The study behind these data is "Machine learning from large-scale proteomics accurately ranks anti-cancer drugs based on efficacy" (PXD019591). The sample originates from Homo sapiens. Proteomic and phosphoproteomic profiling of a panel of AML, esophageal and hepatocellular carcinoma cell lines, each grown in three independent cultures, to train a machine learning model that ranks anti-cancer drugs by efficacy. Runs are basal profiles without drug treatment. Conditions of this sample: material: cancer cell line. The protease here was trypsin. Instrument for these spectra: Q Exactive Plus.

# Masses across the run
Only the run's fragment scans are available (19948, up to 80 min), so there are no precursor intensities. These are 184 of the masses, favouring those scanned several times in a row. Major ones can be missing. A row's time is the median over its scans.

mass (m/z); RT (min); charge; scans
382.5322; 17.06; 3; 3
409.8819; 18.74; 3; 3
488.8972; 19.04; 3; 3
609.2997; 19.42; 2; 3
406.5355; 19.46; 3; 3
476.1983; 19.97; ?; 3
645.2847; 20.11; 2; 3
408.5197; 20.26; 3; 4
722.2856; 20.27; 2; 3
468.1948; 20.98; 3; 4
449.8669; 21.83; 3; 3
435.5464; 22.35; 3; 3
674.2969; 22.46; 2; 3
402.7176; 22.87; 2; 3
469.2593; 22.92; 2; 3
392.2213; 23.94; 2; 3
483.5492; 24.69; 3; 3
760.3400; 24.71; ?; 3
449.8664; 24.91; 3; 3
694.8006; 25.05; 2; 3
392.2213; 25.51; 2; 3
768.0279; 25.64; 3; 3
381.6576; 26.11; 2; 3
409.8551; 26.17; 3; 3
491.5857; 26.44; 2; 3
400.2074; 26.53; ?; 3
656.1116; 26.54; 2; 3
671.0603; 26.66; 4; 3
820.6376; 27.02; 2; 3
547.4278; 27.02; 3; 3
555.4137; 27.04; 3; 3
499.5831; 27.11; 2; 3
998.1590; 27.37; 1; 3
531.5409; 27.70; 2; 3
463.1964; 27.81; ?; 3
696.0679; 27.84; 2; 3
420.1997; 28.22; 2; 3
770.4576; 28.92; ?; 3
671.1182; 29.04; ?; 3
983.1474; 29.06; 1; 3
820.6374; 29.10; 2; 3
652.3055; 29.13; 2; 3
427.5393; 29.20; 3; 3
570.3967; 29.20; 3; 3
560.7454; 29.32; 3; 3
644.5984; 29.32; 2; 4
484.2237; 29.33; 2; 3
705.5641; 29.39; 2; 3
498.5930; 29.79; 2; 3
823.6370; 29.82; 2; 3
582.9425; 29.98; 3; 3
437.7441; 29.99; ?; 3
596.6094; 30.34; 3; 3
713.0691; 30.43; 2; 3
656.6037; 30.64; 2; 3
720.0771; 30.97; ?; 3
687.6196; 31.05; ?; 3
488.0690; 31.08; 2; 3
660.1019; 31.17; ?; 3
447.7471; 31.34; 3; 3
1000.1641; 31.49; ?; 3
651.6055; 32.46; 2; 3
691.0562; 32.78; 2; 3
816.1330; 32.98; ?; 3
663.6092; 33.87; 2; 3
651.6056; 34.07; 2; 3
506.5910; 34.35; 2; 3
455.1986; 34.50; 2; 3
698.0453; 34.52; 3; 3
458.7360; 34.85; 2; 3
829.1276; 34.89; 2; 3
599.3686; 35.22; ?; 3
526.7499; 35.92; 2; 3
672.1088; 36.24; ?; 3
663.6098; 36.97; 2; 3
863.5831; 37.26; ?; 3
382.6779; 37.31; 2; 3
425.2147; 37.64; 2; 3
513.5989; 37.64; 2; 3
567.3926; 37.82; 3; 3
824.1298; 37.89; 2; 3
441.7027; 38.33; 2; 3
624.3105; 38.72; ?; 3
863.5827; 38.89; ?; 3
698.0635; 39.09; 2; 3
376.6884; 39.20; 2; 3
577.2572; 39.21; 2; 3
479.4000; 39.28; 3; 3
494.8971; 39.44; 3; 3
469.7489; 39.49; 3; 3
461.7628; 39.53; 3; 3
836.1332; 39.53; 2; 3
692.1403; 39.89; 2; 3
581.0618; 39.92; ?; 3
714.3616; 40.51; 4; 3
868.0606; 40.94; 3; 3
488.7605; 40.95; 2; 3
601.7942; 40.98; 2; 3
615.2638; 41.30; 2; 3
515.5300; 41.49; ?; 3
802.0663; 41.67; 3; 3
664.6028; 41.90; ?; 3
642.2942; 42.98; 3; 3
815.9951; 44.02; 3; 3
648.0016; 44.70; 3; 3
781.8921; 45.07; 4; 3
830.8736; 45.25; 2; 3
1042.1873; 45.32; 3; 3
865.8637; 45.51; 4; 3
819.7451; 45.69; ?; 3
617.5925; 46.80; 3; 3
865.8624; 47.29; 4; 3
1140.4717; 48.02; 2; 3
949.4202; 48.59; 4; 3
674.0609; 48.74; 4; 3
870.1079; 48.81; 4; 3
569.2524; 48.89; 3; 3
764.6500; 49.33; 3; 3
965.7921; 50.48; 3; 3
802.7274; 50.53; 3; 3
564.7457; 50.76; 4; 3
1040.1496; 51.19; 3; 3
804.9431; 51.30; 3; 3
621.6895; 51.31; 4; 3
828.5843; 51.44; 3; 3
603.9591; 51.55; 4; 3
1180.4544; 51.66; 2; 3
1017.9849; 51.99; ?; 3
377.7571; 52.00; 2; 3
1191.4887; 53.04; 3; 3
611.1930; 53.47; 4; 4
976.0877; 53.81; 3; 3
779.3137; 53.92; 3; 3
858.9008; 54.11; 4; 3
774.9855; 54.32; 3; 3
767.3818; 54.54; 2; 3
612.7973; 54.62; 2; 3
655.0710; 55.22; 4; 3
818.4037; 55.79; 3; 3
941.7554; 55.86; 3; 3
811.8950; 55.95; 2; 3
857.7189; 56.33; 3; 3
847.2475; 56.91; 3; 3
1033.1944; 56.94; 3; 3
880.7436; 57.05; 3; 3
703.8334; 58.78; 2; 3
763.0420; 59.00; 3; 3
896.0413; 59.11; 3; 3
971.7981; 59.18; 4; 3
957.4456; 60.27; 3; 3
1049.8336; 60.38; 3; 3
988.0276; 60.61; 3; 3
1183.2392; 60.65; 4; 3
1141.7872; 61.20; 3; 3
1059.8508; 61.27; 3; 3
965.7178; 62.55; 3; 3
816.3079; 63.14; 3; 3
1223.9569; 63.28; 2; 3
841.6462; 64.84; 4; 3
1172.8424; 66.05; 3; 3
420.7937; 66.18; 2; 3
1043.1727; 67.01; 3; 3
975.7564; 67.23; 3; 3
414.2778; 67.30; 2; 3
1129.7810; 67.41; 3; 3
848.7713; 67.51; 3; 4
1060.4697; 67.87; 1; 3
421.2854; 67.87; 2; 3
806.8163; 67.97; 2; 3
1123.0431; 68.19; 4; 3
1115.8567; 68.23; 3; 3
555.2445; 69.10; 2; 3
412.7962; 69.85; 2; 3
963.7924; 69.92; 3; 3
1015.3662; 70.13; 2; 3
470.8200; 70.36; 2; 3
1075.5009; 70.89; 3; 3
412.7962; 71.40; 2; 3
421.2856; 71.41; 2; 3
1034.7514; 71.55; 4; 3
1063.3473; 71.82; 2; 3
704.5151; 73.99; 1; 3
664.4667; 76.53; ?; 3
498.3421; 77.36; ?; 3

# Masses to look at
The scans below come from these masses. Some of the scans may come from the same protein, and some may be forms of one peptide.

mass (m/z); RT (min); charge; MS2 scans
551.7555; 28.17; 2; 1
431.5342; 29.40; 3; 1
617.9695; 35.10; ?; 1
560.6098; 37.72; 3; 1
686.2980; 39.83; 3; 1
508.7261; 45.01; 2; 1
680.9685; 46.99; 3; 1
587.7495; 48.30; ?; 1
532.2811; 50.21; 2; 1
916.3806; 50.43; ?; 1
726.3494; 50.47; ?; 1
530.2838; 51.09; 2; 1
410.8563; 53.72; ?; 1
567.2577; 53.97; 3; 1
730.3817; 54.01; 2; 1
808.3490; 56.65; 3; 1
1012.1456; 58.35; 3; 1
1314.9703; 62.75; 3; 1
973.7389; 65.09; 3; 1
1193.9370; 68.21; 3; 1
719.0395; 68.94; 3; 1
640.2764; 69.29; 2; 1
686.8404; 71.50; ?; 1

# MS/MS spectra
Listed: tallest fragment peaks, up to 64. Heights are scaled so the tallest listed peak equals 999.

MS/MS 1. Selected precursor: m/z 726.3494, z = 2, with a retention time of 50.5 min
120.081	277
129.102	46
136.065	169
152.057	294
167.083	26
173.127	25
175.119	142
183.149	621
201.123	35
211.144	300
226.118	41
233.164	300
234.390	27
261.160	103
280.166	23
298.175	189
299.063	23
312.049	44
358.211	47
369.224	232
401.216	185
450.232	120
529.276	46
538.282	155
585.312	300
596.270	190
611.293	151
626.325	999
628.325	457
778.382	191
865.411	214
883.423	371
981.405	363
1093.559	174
Top hit: FLPISST(ph)PQPER, favoured or FLPISS(ph)TPQPER, outside chance or FLPIS(ph)STPQPER, outside chance
Peak assignments, assuming the first:
120.081	277	Imm-F
129.102	46	unknown
136.065	169	unknown
152.057	294	unknown
167.083	26	unknown
173.127	25	internal IS-CO
175.119	142	y1
183.149	621	internal LP-CO
201.123	35	internal IS
211.144	300	internal LP
226.118	41	internal PQ
233.164	300	a2
234.390	27	unknown
261.160	103	b2
280.166	23	internal PIS-H2O
298.175	189	internal PIS
299.063	23	unknown
312.049	44	unknown
358.211	47	b3
369.224	232	unknown
401.216	185	y3
450.232	120	unknown
529.276	46	y4
538.282	155	unknown
585.312	300	unknown
596.270	190	y10++
611.293	151	unknown
626.325	999	y5
628.325	457	unknown
778.382	191	unknown
865.411	214	unknown
883.423	371	y8-H3PO4
981.405	363	y8
1093.559	174	y10-H3PO4

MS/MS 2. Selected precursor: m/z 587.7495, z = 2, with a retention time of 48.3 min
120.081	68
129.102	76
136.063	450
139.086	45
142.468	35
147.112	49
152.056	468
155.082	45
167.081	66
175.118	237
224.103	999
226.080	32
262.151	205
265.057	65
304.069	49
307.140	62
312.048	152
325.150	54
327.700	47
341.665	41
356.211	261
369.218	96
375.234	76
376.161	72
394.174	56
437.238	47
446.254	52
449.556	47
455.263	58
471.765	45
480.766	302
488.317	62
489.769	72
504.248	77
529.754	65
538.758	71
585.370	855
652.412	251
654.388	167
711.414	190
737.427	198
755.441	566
Top hit: S(ph)PGTS(ph)PLLSR, secure
Peak assignments:
120.081	68	unknown
129.102	76	unknown
136.063	450	unknown
139.086	45	unknown
142.468	35	unknown
147.112	49	unknown
152.056	468	unknown
155.082	45	internal PG
167.081	66	b2-H3PO4
175.118	237	y1
224.103	999	b3-H3PO4
226.080	32	unknown
262.151	205	y2
265.057	65	b2
304.069	49	b3-H2O
307.140	62	unknown
312.048	152	unknown
325.150	54	b4-H3PO4
327.700	47	y6-H3PO4++
341.665	41	unknown
356.211	261	unknown
369.218	96	unknown
375.234	76	y3
376.161	72	unknown
394.174	56	unknown
437.238	47	unknown
446.254	52	unknown
449.556	47	unknown
455.263	58	y9-H3PO4++
471.765	45	unknown
480.766	302	unknown
488.317	62	y4
489.769	72	unknown
504.248	77	y9++
529.754	65	unknown
538.758	71	prec-H3PO4++
585.370	855	y5
652.412	251	unknown
654.388	167	y6-H3PO4
711.414	190	unknown
737.427	198	unknown
755.441	566	y7-H3PO4

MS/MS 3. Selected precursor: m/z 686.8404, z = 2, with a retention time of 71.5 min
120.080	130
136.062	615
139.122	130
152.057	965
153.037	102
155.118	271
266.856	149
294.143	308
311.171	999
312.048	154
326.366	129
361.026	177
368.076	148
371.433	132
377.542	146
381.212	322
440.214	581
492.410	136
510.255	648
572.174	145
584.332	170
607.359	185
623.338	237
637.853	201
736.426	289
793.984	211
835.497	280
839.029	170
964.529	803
Top hit: S(ph)LQEVLLEFSK, secure
Peak assignments:
120.080	130	Imm-F
136.062	615	unknown
139.122	130	unknown
152.057	965	unknown
153.037	102	unknown
155.118	271	unknown
266.856	149	unknown
294.143	308	unknown
311.171	999	b3-H3PO4
312.048	154	unknown
326.366	129	unknown
361.026	177	unknown
368.076	148	unknown
371.433	132	unknown
377.542	146	unknown
381.212	322	y3
440.214	581	b4-H3PO4
492.410	136	unknown
510.255	648	y4
572.174	145	unknown
584.332	170	unknown
607.359	185	unknown
623.338	237	y5
637.853	201	prec-H3PO4++
736.426	289	y6
793.984	211	unknown
835.497	280	y7
839.029	170	unknown
964.529	803	y8

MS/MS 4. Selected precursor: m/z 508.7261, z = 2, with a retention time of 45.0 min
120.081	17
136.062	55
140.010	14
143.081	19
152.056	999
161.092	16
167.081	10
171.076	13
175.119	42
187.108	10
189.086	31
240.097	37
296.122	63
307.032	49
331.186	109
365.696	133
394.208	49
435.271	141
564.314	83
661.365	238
Top hit: STS(ph)PEIFR, secure
Peak assignments:
120.081	17	Imm-F
136.062	55	unknown
140.010	14	unknown
143.081	19	unknown
152.056	999	unknown
161.092	16	a2
167.081	10	unknown
171.076	13	b2-H2O
175.119	42	y1
187.108	10	unknown
189.086	31	b2
240.097	37	unknown
296.122	63	unknown
307.032	49	unknown
331.186	109	y5++
365.696	133	y6-H3PO4++
394.208	49	unknown
435.271	141	y3
564.314	83	y4
661.365	238	y5

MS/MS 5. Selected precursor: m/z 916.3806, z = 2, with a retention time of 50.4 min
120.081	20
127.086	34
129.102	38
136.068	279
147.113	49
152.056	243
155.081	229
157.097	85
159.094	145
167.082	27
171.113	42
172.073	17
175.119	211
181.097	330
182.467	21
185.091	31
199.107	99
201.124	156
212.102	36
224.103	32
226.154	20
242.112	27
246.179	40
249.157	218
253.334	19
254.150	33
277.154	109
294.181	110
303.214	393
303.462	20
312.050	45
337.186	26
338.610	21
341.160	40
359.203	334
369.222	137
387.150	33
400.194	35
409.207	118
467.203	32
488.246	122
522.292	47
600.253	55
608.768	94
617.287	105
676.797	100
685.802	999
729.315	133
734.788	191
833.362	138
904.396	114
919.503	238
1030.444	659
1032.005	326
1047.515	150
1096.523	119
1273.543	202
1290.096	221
Top hit: YLSPGWGS(ph)ASEEEPSR, secure
Peak assignments:
120.081	20	unknown
127.086	34	internal PG-CO
129.102	38	unknown
136.068	279	unknown
147.113	49	unknown
152.056	243	unknown
155.081	229	internal PG
157.097	85	internal SP-CO
159.094	145	Imm-W
167.082	27	internal SP-H2O
171.113	42	unknown
172.073	17	unknown
175.119	211	y1
181.097	330	unknown
182.467	21	unknown
185.091	31	internal SP
199.107	99	unknown
201.124	156	internal LS
212.102	36	unknown
224.103	32	internal SPG-H2O
226.154	20	unknown
242.112	27	internal SPG
246.179	40	unknown
249.157	218	a2
253.334	19	unknown
254.150	33	unknown
277.154	109	b2
294.181	110	unknown
303.214	393	unknown
303.462	20	unknown
312.050	45	unknown
337.186	26	unknown
338.610	21	unknown
341.160	40	internal PGW
359.203	334	y3
369.222	137	unknown
387.150	33	unknown
400.194	35	unknown
409.207	118	unknown
467.203	32	unknown
488.246	122	y4
522.292	47	unknown
600.253	55	unknown
608.768	94	y11-H3PO4++
617.287	105	y5
676.797	100	unknown
685.802	999	y13-H3PO4++
729.315	133	unknown
734.788	191	y13++
833.362	138	y7
904.396	114	y8
919.503	238	unknown
1030.444	659	y10-H3PO4
1032.005	326	unknown
1047.515	150	unknown
1096.523	119	unknown
1273.543	202	y12-H3PO4
1290.096	221	unknown

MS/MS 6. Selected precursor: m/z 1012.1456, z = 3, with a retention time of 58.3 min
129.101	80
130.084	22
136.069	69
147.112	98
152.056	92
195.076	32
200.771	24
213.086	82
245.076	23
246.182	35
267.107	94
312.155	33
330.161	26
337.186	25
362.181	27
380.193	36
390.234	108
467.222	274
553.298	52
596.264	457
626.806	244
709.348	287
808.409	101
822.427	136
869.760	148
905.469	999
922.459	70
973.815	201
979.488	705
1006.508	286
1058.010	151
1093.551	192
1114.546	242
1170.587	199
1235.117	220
Top hit: (ac)-STVHEILC(cam)KLS(ph)LEGDHSTPPSAYGSVK, probable
Peak assignments:
129.101	80	y1-H2O
130.084	22	y1-NH3
136.069	69	unknown
147.112	98	y1
152.056	92	unknown
195.076	32	unknown
200.771	24	unknown
213.086	82	b2-H2O
245.076	23	unknown
246.182	35	y2
267.107	94	internal HE
312.155	33	b3-H2O
330.161	26	b3
337.186	25	unknown
362.181	27	internal HEI-H2O
380.193	36	internal HEI
390.234	108	y4
467.222	274	b4
553.298	52	y5
596.264	457	b5
626.806	244	unknown
709.348	287	b6
808.409	101	y8
822.427	136	b7
869.760	148	unknown
905.469	999	y9
922.459	70	b16-H3PO4++
973.815	201	unknown
979.488	705	prec-H3PO4+++
1006.508	286	y10
1058.010	151	y20-H3PO4++
1093.551	192	y11
1114.546	242	y21-H3PO4++
1170.587	199	unknown
1235.117	220	unknown

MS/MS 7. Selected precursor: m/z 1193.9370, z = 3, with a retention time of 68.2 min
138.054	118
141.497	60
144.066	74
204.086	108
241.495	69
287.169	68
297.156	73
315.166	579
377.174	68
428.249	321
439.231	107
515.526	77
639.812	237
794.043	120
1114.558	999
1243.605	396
Top hit: NSLLIAPMPTASTAQILGNNESIEPYTSNIYTR, uncertain
Peak assignments:
138.054	118	unknown
141.497	60	unknown
144.066	74	unknown
204.086	108	unknown
241.495	69	unknown
287.169	68	a3
297.156	73	b3-H2O
315.166	579	b3
377.174	68	unknown
428.249	321	b4
439.231	107	y3
515.526	77	unknown
639.812	237	unknown
794.043	120	unknown
1114.558	999	y9
1243.605	396	y10

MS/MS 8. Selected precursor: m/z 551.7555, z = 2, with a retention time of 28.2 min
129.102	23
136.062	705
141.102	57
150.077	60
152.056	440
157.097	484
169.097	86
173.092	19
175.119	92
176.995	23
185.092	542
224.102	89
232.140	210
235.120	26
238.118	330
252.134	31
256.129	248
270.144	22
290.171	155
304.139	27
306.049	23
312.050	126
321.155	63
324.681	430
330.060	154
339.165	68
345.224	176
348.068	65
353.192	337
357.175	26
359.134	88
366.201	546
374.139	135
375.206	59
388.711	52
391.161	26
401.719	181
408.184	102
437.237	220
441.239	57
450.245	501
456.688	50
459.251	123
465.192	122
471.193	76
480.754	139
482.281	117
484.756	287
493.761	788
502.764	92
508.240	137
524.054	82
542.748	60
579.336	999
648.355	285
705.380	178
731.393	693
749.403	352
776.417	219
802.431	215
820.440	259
Top hit: SPATS(ph)PHLGR, secure
Peak assignments:
129.102	23	unknown
136.062	705	unknown
141.102	57	internal PA-CO
150.077	60	unknown
152.056	440	unknown
157.097	484	a2
169.097	86	internal PA
173.092	19	internal AT
175.119	92	y1
176.995	23	unknown
185.092	542	b2
224.102	89	unknown
232.140	210	y2
235.120	26	internal PH
238.118	330	b3-H2O
252.134	31	internal PAT-H2O
256.129	248	b3
270.144	22	internal PAT
290.171	155	y5++
304.139	27	unknown
306.049	23	unknown
312.050	126	unknown
321.155	63	unknown
324.681	430	y6-H3PO4++
330.060	154	unknown
339.165	68	b4-H2O
345.224	176	y3
348.068	65	unknown
353.192	337	unknown
357.175	26	b4
359.134	88	unknown
366.201	546	unknown
374.139	135	unknown
375.206	59	y7-H3PO4++
388.711	52	unknown
391.161	26	unknown
401.719	181	unknown
408.184	102	unknown
437.237	220	unknown
441.239	57	unknown
450.245	501	unknown
456.688	50	unknown
459.251	123	y9-H3PO4++
465.192	122	unknown
471.193	76	unknown
480.754	139	unknown
482.281	117	y4
484.756	287	unknown
493.761	788	unknown
502.764	92	prec-H3PO4++
508.240	137	y9++
524.054	82	unknown
542.748	60	prec-H2O++
579.336	999	y5
648.355	285	y6-H3PO4
705.380	178	unknown
731.393	693	unknown
749.403	352	y7-H3PO4
776.417	219	unknown
802.431	215	unknown
820.440	259	y8-H3PO4

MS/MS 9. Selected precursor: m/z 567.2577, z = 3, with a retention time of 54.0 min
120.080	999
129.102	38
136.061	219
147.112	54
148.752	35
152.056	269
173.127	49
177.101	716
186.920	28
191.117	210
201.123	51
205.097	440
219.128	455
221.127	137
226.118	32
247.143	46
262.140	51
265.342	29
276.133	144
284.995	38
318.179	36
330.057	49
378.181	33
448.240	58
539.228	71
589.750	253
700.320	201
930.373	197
Top hit: GFAFVTFDDHDSVDK, secure
Peak assignments:
120.080	999	Imm-F
129.102	38	y1-H2O
136.061	219	unknown
147.112	54	y1
148.752	35	unknown
152.056	269	unknown
173.127	49	internal VT-CO
177.101	716	a2
186.920	28	unknown
191.117	210	unknown
201.123	51	internal VT
205.097	440	b2
219.128	455	unknown
221.127	137	unknown
226.118	32	unknown
247.143	46	internal FV
262.140	51	y2
265.342	29	unknown
276.133	144	b3
284.995	38	unknown
318.179	36	internal AFV
330.057	49	unknown
378.181	33	unknown
448.240	58	y4
539.228	71	y9++
589.750	253	y10++
700.320	201	y6
930.373	197	y8

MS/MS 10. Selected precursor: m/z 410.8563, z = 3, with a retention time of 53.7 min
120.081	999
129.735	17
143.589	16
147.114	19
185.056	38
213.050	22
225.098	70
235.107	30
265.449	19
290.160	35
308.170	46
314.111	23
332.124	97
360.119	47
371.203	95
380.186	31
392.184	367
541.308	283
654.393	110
Top hit: FS(ph)DFLGLHSK, secure
Peak assignments:
120.081	999	Imm-F
129.735	17	unknown
143.589	16	unknown
147.114	19	y1
185.056	38	unknown
213.050	22	unknown
225.098	70	internal HS
235.107	30	unknown
265.449	19	unknown
290.160	35	unknown
308.170	46	internal GLH
314.111	23	unknown
332.124	97	b3-H3PO4
360.119	47	unknown
371.203	95	y3
380.186	31	unknown
392.184	367	unknown
541.308	283	y5
654.393	110	y6

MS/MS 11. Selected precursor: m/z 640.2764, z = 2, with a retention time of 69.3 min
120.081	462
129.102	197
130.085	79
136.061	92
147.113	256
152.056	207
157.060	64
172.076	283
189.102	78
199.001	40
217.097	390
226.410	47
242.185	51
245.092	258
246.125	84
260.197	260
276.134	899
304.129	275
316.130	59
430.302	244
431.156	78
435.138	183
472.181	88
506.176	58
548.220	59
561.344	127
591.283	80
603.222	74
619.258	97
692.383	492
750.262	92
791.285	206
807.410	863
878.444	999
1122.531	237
Top hit: SS(ph)FADMMGILK, favoured or S(ph)SFADMMGILK, outside chance
Peak assignments, assuming the first:
120.081	462	Imm-F
129.102	197	y1-H2O
130.085	79	y1-NH3
136.061	92	unknown
147.113	256	y1
152.056	207	unknown
157.060	64	b2-H3PO4
172.076	283	unknown
189.102	78	unknown
199.001	40	unknown
217.097	390	unknown
226.410	47	unknown
242.185	51	y2-H2O
245.092	258	unknown
246.125	84	unknown
260.197	260	y2
276.134	899	unknown
304.129	275	b3-H3PO4
316.130	59	unknown
430.302	244	y4
431.156	78	unknown
435.138	183	internal DMMG
472.181	88	unknown
506.176	58	unknown
548.220	59	unknown
561.344	127	y5
591.283	80	prec-H3PO4++
603.222	74	unknown
619.258	97	unknown
692.383	492	y6
750.262	92	unknown
791.285	206	unknown
807.410	863	y7
878.444	999	y8
1122.531	237	unknown

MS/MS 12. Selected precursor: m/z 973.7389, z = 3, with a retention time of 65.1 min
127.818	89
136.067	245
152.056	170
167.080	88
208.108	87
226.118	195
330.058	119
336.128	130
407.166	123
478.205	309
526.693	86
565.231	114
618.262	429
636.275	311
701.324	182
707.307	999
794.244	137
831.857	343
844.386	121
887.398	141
Top hit: (pyro)-QSHAASAAPQASS(ph)PPDYTMAWAEYYR, favoured or (pyro)-QSHAASAAPQAS(ph)SPPDYTMAWAEYYR, outside chance
Peak assignments, assuming the first:
127.818	89	unknown
136.067	245	unknown
152.056	170	unknown
167.080	88	unknown
208.108	87	unknown
226.118	195	internal PQ
330.058	119	unknown
336.128	130	b3
407.166	123	b4
478.205	309	b5
526.693	86	unknown
565.231	114	b6
618.262	429	b7-H2O
636.275	311	b7
701.324	182	y5
707.307	999	b8
794.244	137	unknown
831.857	343	y13++
844.386	121	unknown
887.398	141	y6

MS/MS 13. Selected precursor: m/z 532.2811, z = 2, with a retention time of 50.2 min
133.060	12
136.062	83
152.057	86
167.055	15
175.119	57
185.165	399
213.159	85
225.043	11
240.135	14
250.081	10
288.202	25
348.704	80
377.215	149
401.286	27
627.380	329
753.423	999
Top hit: VIGS(ph)PEILR, secure
Peak assignments:
133.060	12	unknown
136.062	83	unknown
152.057	86	unknown
167.055	15	unknown
175.119	57	y1
185.165	399	a2
213.159	85	b2
225.043	11	unknown
240.135	14	unknown
250.081	10	unknown
288.202	25	y2
348.704	80	y6-H3PO4++
377.215	149	y7-H3PO4++
401.286	27	y3
627.380	329	y5
753.423	999	y7-H3PO4

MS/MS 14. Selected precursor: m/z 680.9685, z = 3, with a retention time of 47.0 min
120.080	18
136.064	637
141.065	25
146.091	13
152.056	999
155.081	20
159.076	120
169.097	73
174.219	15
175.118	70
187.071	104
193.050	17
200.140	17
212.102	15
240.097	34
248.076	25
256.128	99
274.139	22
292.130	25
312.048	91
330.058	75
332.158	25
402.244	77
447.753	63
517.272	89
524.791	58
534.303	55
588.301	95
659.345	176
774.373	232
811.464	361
Top hit: GESDPAYQQYQDAAN(deam)NLR, probable
Peak assignments:
120.080	18	unknown
136.064	637	unknown
141.065	25	unknown
146.091	13	unknown
152.056	999	unknown
155.081	20	unknown
159.076	120	a2
169.097	73	unknown
174.219	15	unknown
175.118	70	y1
187.071	104	b2
193.050	17	unknown
200.140	17	unknown
212.102	15	unknown
240.097	34	unknown
248.076	25	unknown
256.128	99	unknown
274.139	22	unknown
292.130	25	unknown
312.048	91	unknown
330.058	75	unknown
332.158	25	internal PAY
402.244	77	y3
447.753	63	unknown
517.272	89	y4
524.791	58	unknown
534.303	55	unknown
588.301	95	unknown
659.345	176	y6
774.373	232	y7
811.464	361	unknown

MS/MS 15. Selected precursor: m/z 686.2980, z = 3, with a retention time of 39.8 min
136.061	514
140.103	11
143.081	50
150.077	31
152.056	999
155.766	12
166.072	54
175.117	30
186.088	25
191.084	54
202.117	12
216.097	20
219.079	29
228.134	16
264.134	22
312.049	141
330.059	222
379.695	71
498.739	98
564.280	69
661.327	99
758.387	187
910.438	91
Top hit: SMSQGAVANANST(ph)PPPYER, uncertain or SMSQGAVANANS(ph)TPPPYER, outside chance or SMS(ph)QGAVANANSTPPPYER, outside chance
Peak assignments, assuming the first:
136.061	514	unknown
140.103	11	unknown
143.081	50	unknown
150.077	31	unknown
152.056	999	unknown
155.766	12	unknown
166.072	54	unknown
175.117	30	y1
186.088	25	unknown
191.084	54	a2
202.117	12	unknown
216.097	20	unknown
219.079	29	b2
228.134	16	unknown
264.134	22	unknown
312.049	141	unknown
330.059	222	unknown
379.695	71	y6++
498.739	98	unknown
564.280	69	y4
661.327	99	y5
758.387	187	y6
910.438	91	unknown

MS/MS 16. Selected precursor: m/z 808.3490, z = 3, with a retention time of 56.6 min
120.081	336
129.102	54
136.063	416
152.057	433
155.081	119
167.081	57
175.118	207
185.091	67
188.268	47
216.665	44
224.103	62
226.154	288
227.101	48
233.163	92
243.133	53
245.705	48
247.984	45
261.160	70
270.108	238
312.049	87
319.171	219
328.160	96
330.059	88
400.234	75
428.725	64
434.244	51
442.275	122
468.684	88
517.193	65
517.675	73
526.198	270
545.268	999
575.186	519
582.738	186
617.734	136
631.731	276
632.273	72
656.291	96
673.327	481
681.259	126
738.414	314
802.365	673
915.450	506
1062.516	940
Top hit: DPGMS(ph)QSHNDLVFLEQPEGSR, uncertain or DPGMSQS(ph)HNDLVFLEQPEGSR, uncertain
Peak assignments, assuming the first:
120.081	336	Imm-F
129.102	54	unknown
136.063	416	unknown
152.057	433	unknown
155.081	119	internal PG
167.081	57	unknown
175.118	207	y1
185.091	67	a2
188.268	47	unknown
216.665	44	unknown
224.103	62	unknown
226.154	288	unknown
227.101	48	internal PE
233.163	92	internal FL-CO
243.133	53	internal LE
245.705	48	unknown
247.984	45	unknown
261.160	70	internal FL
270.108	238	b3
312.049	87	unknown
319.171	219	y3
328.160	96	y6-H2O++
330.059	88	unknown
400.234	75	unknown
428.725	64	unknown
434.244	51	unknown
442.275	122	unknown
468.684	88	b9-H3PO4++
517.193	65	unknown
517.675	73	b9++
526.198	270	b10-H3PO4++
545.268	999	y5
575.186	519	b10++
582.738	186	b11-H3PO4++
617.734	136	unknown
631.731	276	b11++
632.273	72	b12-H3PO4++
656.291	96	y6-NH3
673.327	481	y6
681.259	126	b12++
738.414	314	unknown
802.365	673	y7
915.450	506	y8
1062.516	940	y9

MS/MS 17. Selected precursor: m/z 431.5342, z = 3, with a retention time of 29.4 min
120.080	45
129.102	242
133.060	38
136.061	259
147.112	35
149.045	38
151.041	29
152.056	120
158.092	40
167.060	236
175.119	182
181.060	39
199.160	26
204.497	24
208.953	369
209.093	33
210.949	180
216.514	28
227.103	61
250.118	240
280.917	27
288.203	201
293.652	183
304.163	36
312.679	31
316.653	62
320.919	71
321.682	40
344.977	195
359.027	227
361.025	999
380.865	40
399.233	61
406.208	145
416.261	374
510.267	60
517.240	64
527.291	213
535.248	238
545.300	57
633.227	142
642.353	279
Top hit: ES(ph)PKEPEQLR, secure
Peak assignments:
120.080	45	unknown
129.102	242	unknown
133.060	38	unknown
136.061	259	unknown
147.112	35	unknown
149.045	38	unknown
151.041	29	unknown
152.056	120	unknown
158.092	40	y1-NH3
167.060	236	unknown
175.119	182	y1
181.060	39	unknown
199.160	26	unknown
204.497	24	unknown
208.953	369	unknown
209.093	33	unknown
210.949	180	unknown
216.514	28	unknown
227.103	61	unknown
250.118	240	unknown
280.917	27	unknown
288.203	201	y2
293.652	183	unknown
304.163	36	unknown
312.679	31	y5-H2O++
316.653	62	unknown
320.919	71	unknown
321.682	40	y5++
344.977	195	unknown
359.027	227	unknown
361.025	999	unknown
380.865	40	unknown
399.233	61	y3-NH3
406.208	145	unknown
416.261	374	y3
510.267	60	unknown
517.240	64	unknown
527.291	213	y4-H2O
535.248	238	unknown
545.300	57	y4
633.227	142	b5-H2O
642.353	279	y5

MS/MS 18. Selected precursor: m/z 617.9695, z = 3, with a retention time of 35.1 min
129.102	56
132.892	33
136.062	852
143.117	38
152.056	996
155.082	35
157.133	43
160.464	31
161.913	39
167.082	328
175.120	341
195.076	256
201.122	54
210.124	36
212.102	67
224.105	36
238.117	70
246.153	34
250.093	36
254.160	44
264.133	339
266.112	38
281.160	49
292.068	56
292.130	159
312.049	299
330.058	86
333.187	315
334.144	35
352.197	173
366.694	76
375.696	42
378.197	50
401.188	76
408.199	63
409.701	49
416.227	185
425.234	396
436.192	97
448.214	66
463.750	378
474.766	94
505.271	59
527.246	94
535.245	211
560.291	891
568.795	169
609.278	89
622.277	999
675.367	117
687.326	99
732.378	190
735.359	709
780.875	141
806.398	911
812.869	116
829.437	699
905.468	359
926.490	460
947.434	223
Top hit: VTRS(ph)PPTQVAISSDSAR, probable or VTRSPPT(ph)QVAISSDSAR, outside chance
Peak assignments, assuming the first:
129.102	56	unknown
132.892	33	unknown
136.062	852	unknown
143.117	38	unknown
152.056	996	unknown
155.082	35	unknown
157.133	43	unknown
160.464	31	unknown
161.913	39	unknown
167.082	328	unknown
175.120	341	y1
195.076	256	unknown
201.122	54	b2
210.124	36	unknown
212.102	67	unknown
224.105	36	unknown
238.117	70	unknown
246.153	34	y2
250.093	36	unknown
254.160	44	unknown
264.133	339	unknown
266.112	38	unknown
281.160	49	unknown
292.068	56	unknown
292.130	159	unknown
312.049	299	unknown
330.058	86	unknown
333.187	315	y3
334.144	35	unknown
352.197	173	unknown
366.694	76	unknown
375.696	42	unknown
378.197	50	unknown
401.188	76	b7-H2O++
408.199	63	unknown
409.701	49	unknown
416.227	185	unknown
425.234	396	b8-H3PO4++
436.192	97	unknown
448.214	66	y4
463.750	378	unknown
474.766	94	b9-H3PO4++
505.271	59	unknown
527.246	94	unknown
535.245	211	y5
560.291	891	unknown
568.795	169	unknown
609.278	89	unknown
622.277	999	y6
675.367	117	unknown
687.326	99	unknown
732.378	190	unknown
735.359	709	y7
780.875	141	unknown
806.398	911	y8
812.869	116	unknown
829.437	699	unknown
905.468	359	y9
926.490	460	unknown
947.434	223	b8

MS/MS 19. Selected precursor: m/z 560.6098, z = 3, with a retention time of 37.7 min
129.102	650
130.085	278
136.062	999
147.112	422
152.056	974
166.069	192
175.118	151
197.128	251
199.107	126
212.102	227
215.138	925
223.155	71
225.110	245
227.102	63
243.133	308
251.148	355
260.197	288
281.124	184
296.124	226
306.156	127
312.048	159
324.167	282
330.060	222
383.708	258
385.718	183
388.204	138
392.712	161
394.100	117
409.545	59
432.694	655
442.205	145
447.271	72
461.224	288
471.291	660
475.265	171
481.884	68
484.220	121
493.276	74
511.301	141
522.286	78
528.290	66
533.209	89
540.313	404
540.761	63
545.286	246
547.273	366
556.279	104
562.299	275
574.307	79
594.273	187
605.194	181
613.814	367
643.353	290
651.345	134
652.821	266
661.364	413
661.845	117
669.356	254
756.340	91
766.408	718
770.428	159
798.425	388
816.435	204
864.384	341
Top hit: ELLHSVHPES(ph)PNLK, secure
Peak assignments:
129.102	650	y1-H2O
130.085	278	y1-NH3
136.062	999	unknown
147.112	422	y1
152.056	974	unknown
166.069	192	unknown
175.118	151	unknown
197.128	251	unknown
199.107	126	internal PE-CO
212.102	227	internal PN
215.138	925	a2
223.155	71	internal LH-CO
225.110	245	unknown
227.102	63	internal PE
243.133	308	b2
251.148	355	internal LH
260.197	288	y2
281.124	184	unknown
296.124	226	unknown
306.156	127	internal HSV-H2O
312.048	159	unknown
324.167	282	internal HSV
330.060	222	unknown
383.708	258	y7-H3PO4++
385.718	183	unknown
388.204	138	unknown
392.712	161	unknown
394.100	117	internal PES(ph)
409.545	59	unknown
432.694	655	y7++
442.205	145	y11+++
447.271	72	unknown
461.224	288	internal HSVH
471.291	660	y4
475.265	171	b4-H2O
481.884	68	unknown
484.220	121	unknown
493.276	74	b4
511.301	141	unknown
522.286	78	unknown
528.290	66	unknown
533.209	89	unknown
540.313	404	y5-H3PO4
540.761	63	unknown
545.286	246	y10-H3PO4++
547.273	366	unknown
556.279	104	b10-H3PO4++
562.299	275	b5-H2O
574.307	79	unknown
594.273	187	y10++
605.194	181	internal PES(ph)PN
613.814	367	y11-H3PO4++
643.353	290	unknown
651.345	134	unknown
652.821	266	unknown
661.364	413	b6-H2O
661.845	117	unknown
669.356	254	y6-H3PO4
756.340	91	unknown
766.408	718	y7-H3PO4
770.428	159	unknown
798.425	388	b7-H2O
816.435	204	b7
864.384	341	y7

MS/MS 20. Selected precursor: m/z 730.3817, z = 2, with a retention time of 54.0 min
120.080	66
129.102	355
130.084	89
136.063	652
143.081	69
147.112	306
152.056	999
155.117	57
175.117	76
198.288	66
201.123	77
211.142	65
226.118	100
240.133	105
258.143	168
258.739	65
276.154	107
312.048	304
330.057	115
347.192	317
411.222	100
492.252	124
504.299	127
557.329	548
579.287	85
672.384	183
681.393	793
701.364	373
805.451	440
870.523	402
Top hit: SLT(ph)AHSLLPLAEK, favoured or S(ph)LTAHSLLPLAEK, outside chance
Peak assignments, assuming the first:
120.080	66	unknown
129.102	355	y1-H2O
130.084	89	y1-NH3
136.063	652	unknown
143.081	69	unknown
147.112	306	y1
152.056	999	unknown
155.117	57	unknown
175.117	76	unknown
198.288	66	unknown
201.123	77	b2
211.142	65	internal LP
226.118	100	unknown
240.133	105	unknown
258.143	168	y2-H2O
258.739	65	unknown
276.154	107	y2
312.048	304	unknown
330.057	115	unknown
347.192	317	y3
411.222	100	internal PLAE
492.252	124	b5-H3PO4
504.299	127	y9++
557.329	548	y5
579.287	85	b6-H3PO4
672.384	183	unknown
681.393	793	prec-H3PO4++
701.364	373	unknown
805.451	440	b8-H3PO4
870.523	402	y8

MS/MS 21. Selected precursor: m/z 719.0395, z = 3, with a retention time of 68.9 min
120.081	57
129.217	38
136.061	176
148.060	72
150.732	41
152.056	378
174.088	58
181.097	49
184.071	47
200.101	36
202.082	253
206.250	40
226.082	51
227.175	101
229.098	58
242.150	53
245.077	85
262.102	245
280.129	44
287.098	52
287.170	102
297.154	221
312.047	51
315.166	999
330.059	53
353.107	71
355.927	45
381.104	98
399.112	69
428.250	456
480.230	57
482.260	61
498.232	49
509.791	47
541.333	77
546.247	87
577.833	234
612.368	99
Top hit: NSLLIAPMPTASTAQILGNNE, probable
Peak assignments:
120.081	57	unknown
129.217	38	unknown
136.061	176	unknown
148.060	72	y1
150.732	41	unknown
152.056	378	unknown
174.088	58	a2
181.097	49	unknown
184.071	47	b2-H2O
200.101	36	internal AQ
202.082	253	b2
206.250	40	unknown
226.082	51	unknown
227.175	101	internal LL
229.098	58	internal PM
242.150	53	internal QI
245.077	85	y2-NH3
262.102	245	y2
280.129	44	unknown
287.098	52	unknown
287.170	102	a3
297.154	221	b3-H2O
312.047	51	unknown
315.166	999	b3
330.059	53	unknown
353.107	71	unknown
355.927	45	unknown
381.104	98	unknown
399.112	69	unknown
428.250	456	b4
480.230	57	unknown
482.260	61	unknown
498.232	49	unknown
509.791	47	unknown
541.333	77	b5
546.247	87	y5
577.833	234	unknown
612.368	99	b6

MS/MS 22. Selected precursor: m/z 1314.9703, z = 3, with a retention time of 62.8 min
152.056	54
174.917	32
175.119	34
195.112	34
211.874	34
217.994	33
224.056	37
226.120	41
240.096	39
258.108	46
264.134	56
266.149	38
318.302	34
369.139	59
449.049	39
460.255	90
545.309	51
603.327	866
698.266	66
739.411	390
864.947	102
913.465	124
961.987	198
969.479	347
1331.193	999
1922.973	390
Top hit: QQEEEAVELQPPPPAPLS(ph)PPPPAPTAPQPPGDPLMSR, uncertain
Peak assignments:
152.056	54	unknown
174.917	32	unknown
175.119	34	y1
195.112	34	internal PP
211.874	34	unknown
217.994	33	unknown
224.056	37	unknown
226.120	41	internal QP
240.096	39	b2-NH3
258.108	46	internal QE
264.134	56	unknown
266.149	38	internal PPA
318.302	34	unknown
369.139	59	b3-NH3
449.049	39	unknown
460.255	90	internal PPPPA
545.309	51	unknown
603.327	866	y5
698.266	66	b6-NH3
739.411	390	unknown
864.947	102	unknown
913.465	124	y18++
961.987	198	y19++
969.479	347	y9
1331.193	999	y27-H3PO4++
1922.973	390	y19

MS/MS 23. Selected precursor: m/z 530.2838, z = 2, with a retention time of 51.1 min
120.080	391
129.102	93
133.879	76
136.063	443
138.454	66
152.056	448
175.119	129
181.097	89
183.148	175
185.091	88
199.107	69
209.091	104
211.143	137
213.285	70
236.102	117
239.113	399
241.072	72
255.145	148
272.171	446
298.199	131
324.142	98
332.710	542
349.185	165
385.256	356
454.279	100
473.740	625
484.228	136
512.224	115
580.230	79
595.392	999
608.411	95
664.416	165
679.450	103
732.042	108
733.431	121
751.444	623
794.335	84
Top hit: LPSS(ph)PLLPR, secure
Peak assignments:
120.080	391	unknown
129.102	93	unknown
133.879	76	unknown
136.063	443	unknown
138.454	66	unknown
152.056	448	unknown
175.119	129	y1
181.097	89	unknown
183.148	175	a2
185.091	88	internal PS
199.107	69	unknown
209.091	104	unknown
211.143	137	b2
213.285	70	unknown
236.102	117	unknown
239.113	399	unknown
241.072	72	unknown
255.145	148	y2-NH3
272.171	446	y2
298.199	131	y5++
324.142	98	unknown
332.710	542	y6-H3PO4++
349.185	165	unknown
385.256	356	y3
454.279	100	unknown
473.740	625	y8++
484.228	136	unknown
512.224	115	unknown
580.230	79	unknown
595.392	999	y5
608.411	95	unknown
664.416	165	y6-H3PO4
679.450	103	unknown
732.042	108	unknown
733.431	121	unknown
751.444	623	y7-H3PO4
794.335	84	unknown

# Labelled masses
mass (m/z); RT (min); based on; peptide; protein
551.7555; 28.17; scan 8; SPATS(ph)PHLGR; RIN1
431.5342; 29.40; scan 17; ES(ph)PKEPEQLR; HNRNPA1 (or a close relative)
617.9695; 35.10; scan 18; VTRS(ph)PPTQVAISSDSAR (site uncertain); CCDC9B
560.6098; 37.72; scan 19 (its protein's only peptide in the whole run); ELLHSVHPES(ph)PNLK; MTMR6 (rests on one peptide)
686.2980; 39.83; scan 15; SMSQGAVANANST(ph)PPPYER (site uncertain); RBM14
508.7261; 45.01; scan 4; STS(ph)PEIFR; LARP6
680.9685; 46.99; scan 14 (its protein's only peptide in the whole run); GESDPAYQQYQDAAN(deam)NLR; PDIA4 (rests on one peptide)
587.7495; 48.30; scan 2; S(ph)PGTS(ph)PLLSR; LARP6
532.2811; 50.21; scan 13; VIGS(ph)PEILR; MAST2
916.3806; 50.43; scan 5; YLSPGWGS(ph)ASEEEPSR; LARP6
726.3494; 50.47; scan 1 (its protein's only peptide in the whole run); FLPISST(ph)PQPER (site uncertain); SPIRE1 (rests on one peptide)
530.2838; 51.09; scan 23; LPSS(ph)PLLPR; TANC1
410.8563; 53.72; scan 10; FS(ph)DFLGLHSK; SNX2
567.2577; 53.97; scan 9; GFAFVTFDDHDSVDK; HNRNPA1 (or a close relative)
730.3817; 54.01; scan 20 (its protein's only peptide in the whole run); SLT(ph)AHSLLPLAEK (site uncertain); IQGAP3 (rests on one peptide)
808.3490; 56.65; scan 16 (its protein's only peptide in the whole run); DPGMS(ph)QSHNDLVFLEQPEGSR (site uncertain); C2CD2 (rests on one peptide)
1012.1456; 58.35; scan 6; (ac)-STVHEILC(cam)KLS(ph)LEGDHSTPPSAYGSVK; ANXA2 (or a close relative)
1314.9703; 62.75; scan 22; QQEEEAVELQPPPPAPLS(ph)PPPPAPTAPQPPGDPLMSR (uncertain); PPP1R18, if the peptide is right
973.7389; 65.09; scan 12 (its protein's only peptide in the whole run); (pyro)-QSHAASAAPQASS(ph)PPDYTMAWAEYYR (site uncertain); FUBP3 (rests on one peptide)
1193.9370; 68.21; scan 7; NSLLIAPMPTASTAQILGNNESIEPYTSNIYTR (uncertain); RRM1, if the peptide is right
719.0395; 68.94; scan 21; NSLLIAPMPTASTAQILGNNE; RRM1
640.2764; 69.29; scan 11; SS(ph)FADMMGILK (site uncertain); MTFR1L
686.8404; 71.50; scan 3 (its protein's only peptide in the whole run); S(ph)LQEVLLEFSK; PLEKHM1 (rests on one peptide)

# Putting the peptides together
- Scans 2, 4 and 5: 3 peptides of La-related protein 6 (LARP6, Q9BRS8). These scans cover residues 49-64, 407-414 and 447-456 of its 491 residues.
- Scans 9 and 17: 2 peptides of Heterogeneous nuclear ribonucleoprotein A1 (HNRNPA1, P09651). These scans cover residues 5-14 and 147-161 of its 372 residues. Each could also come from a close relative.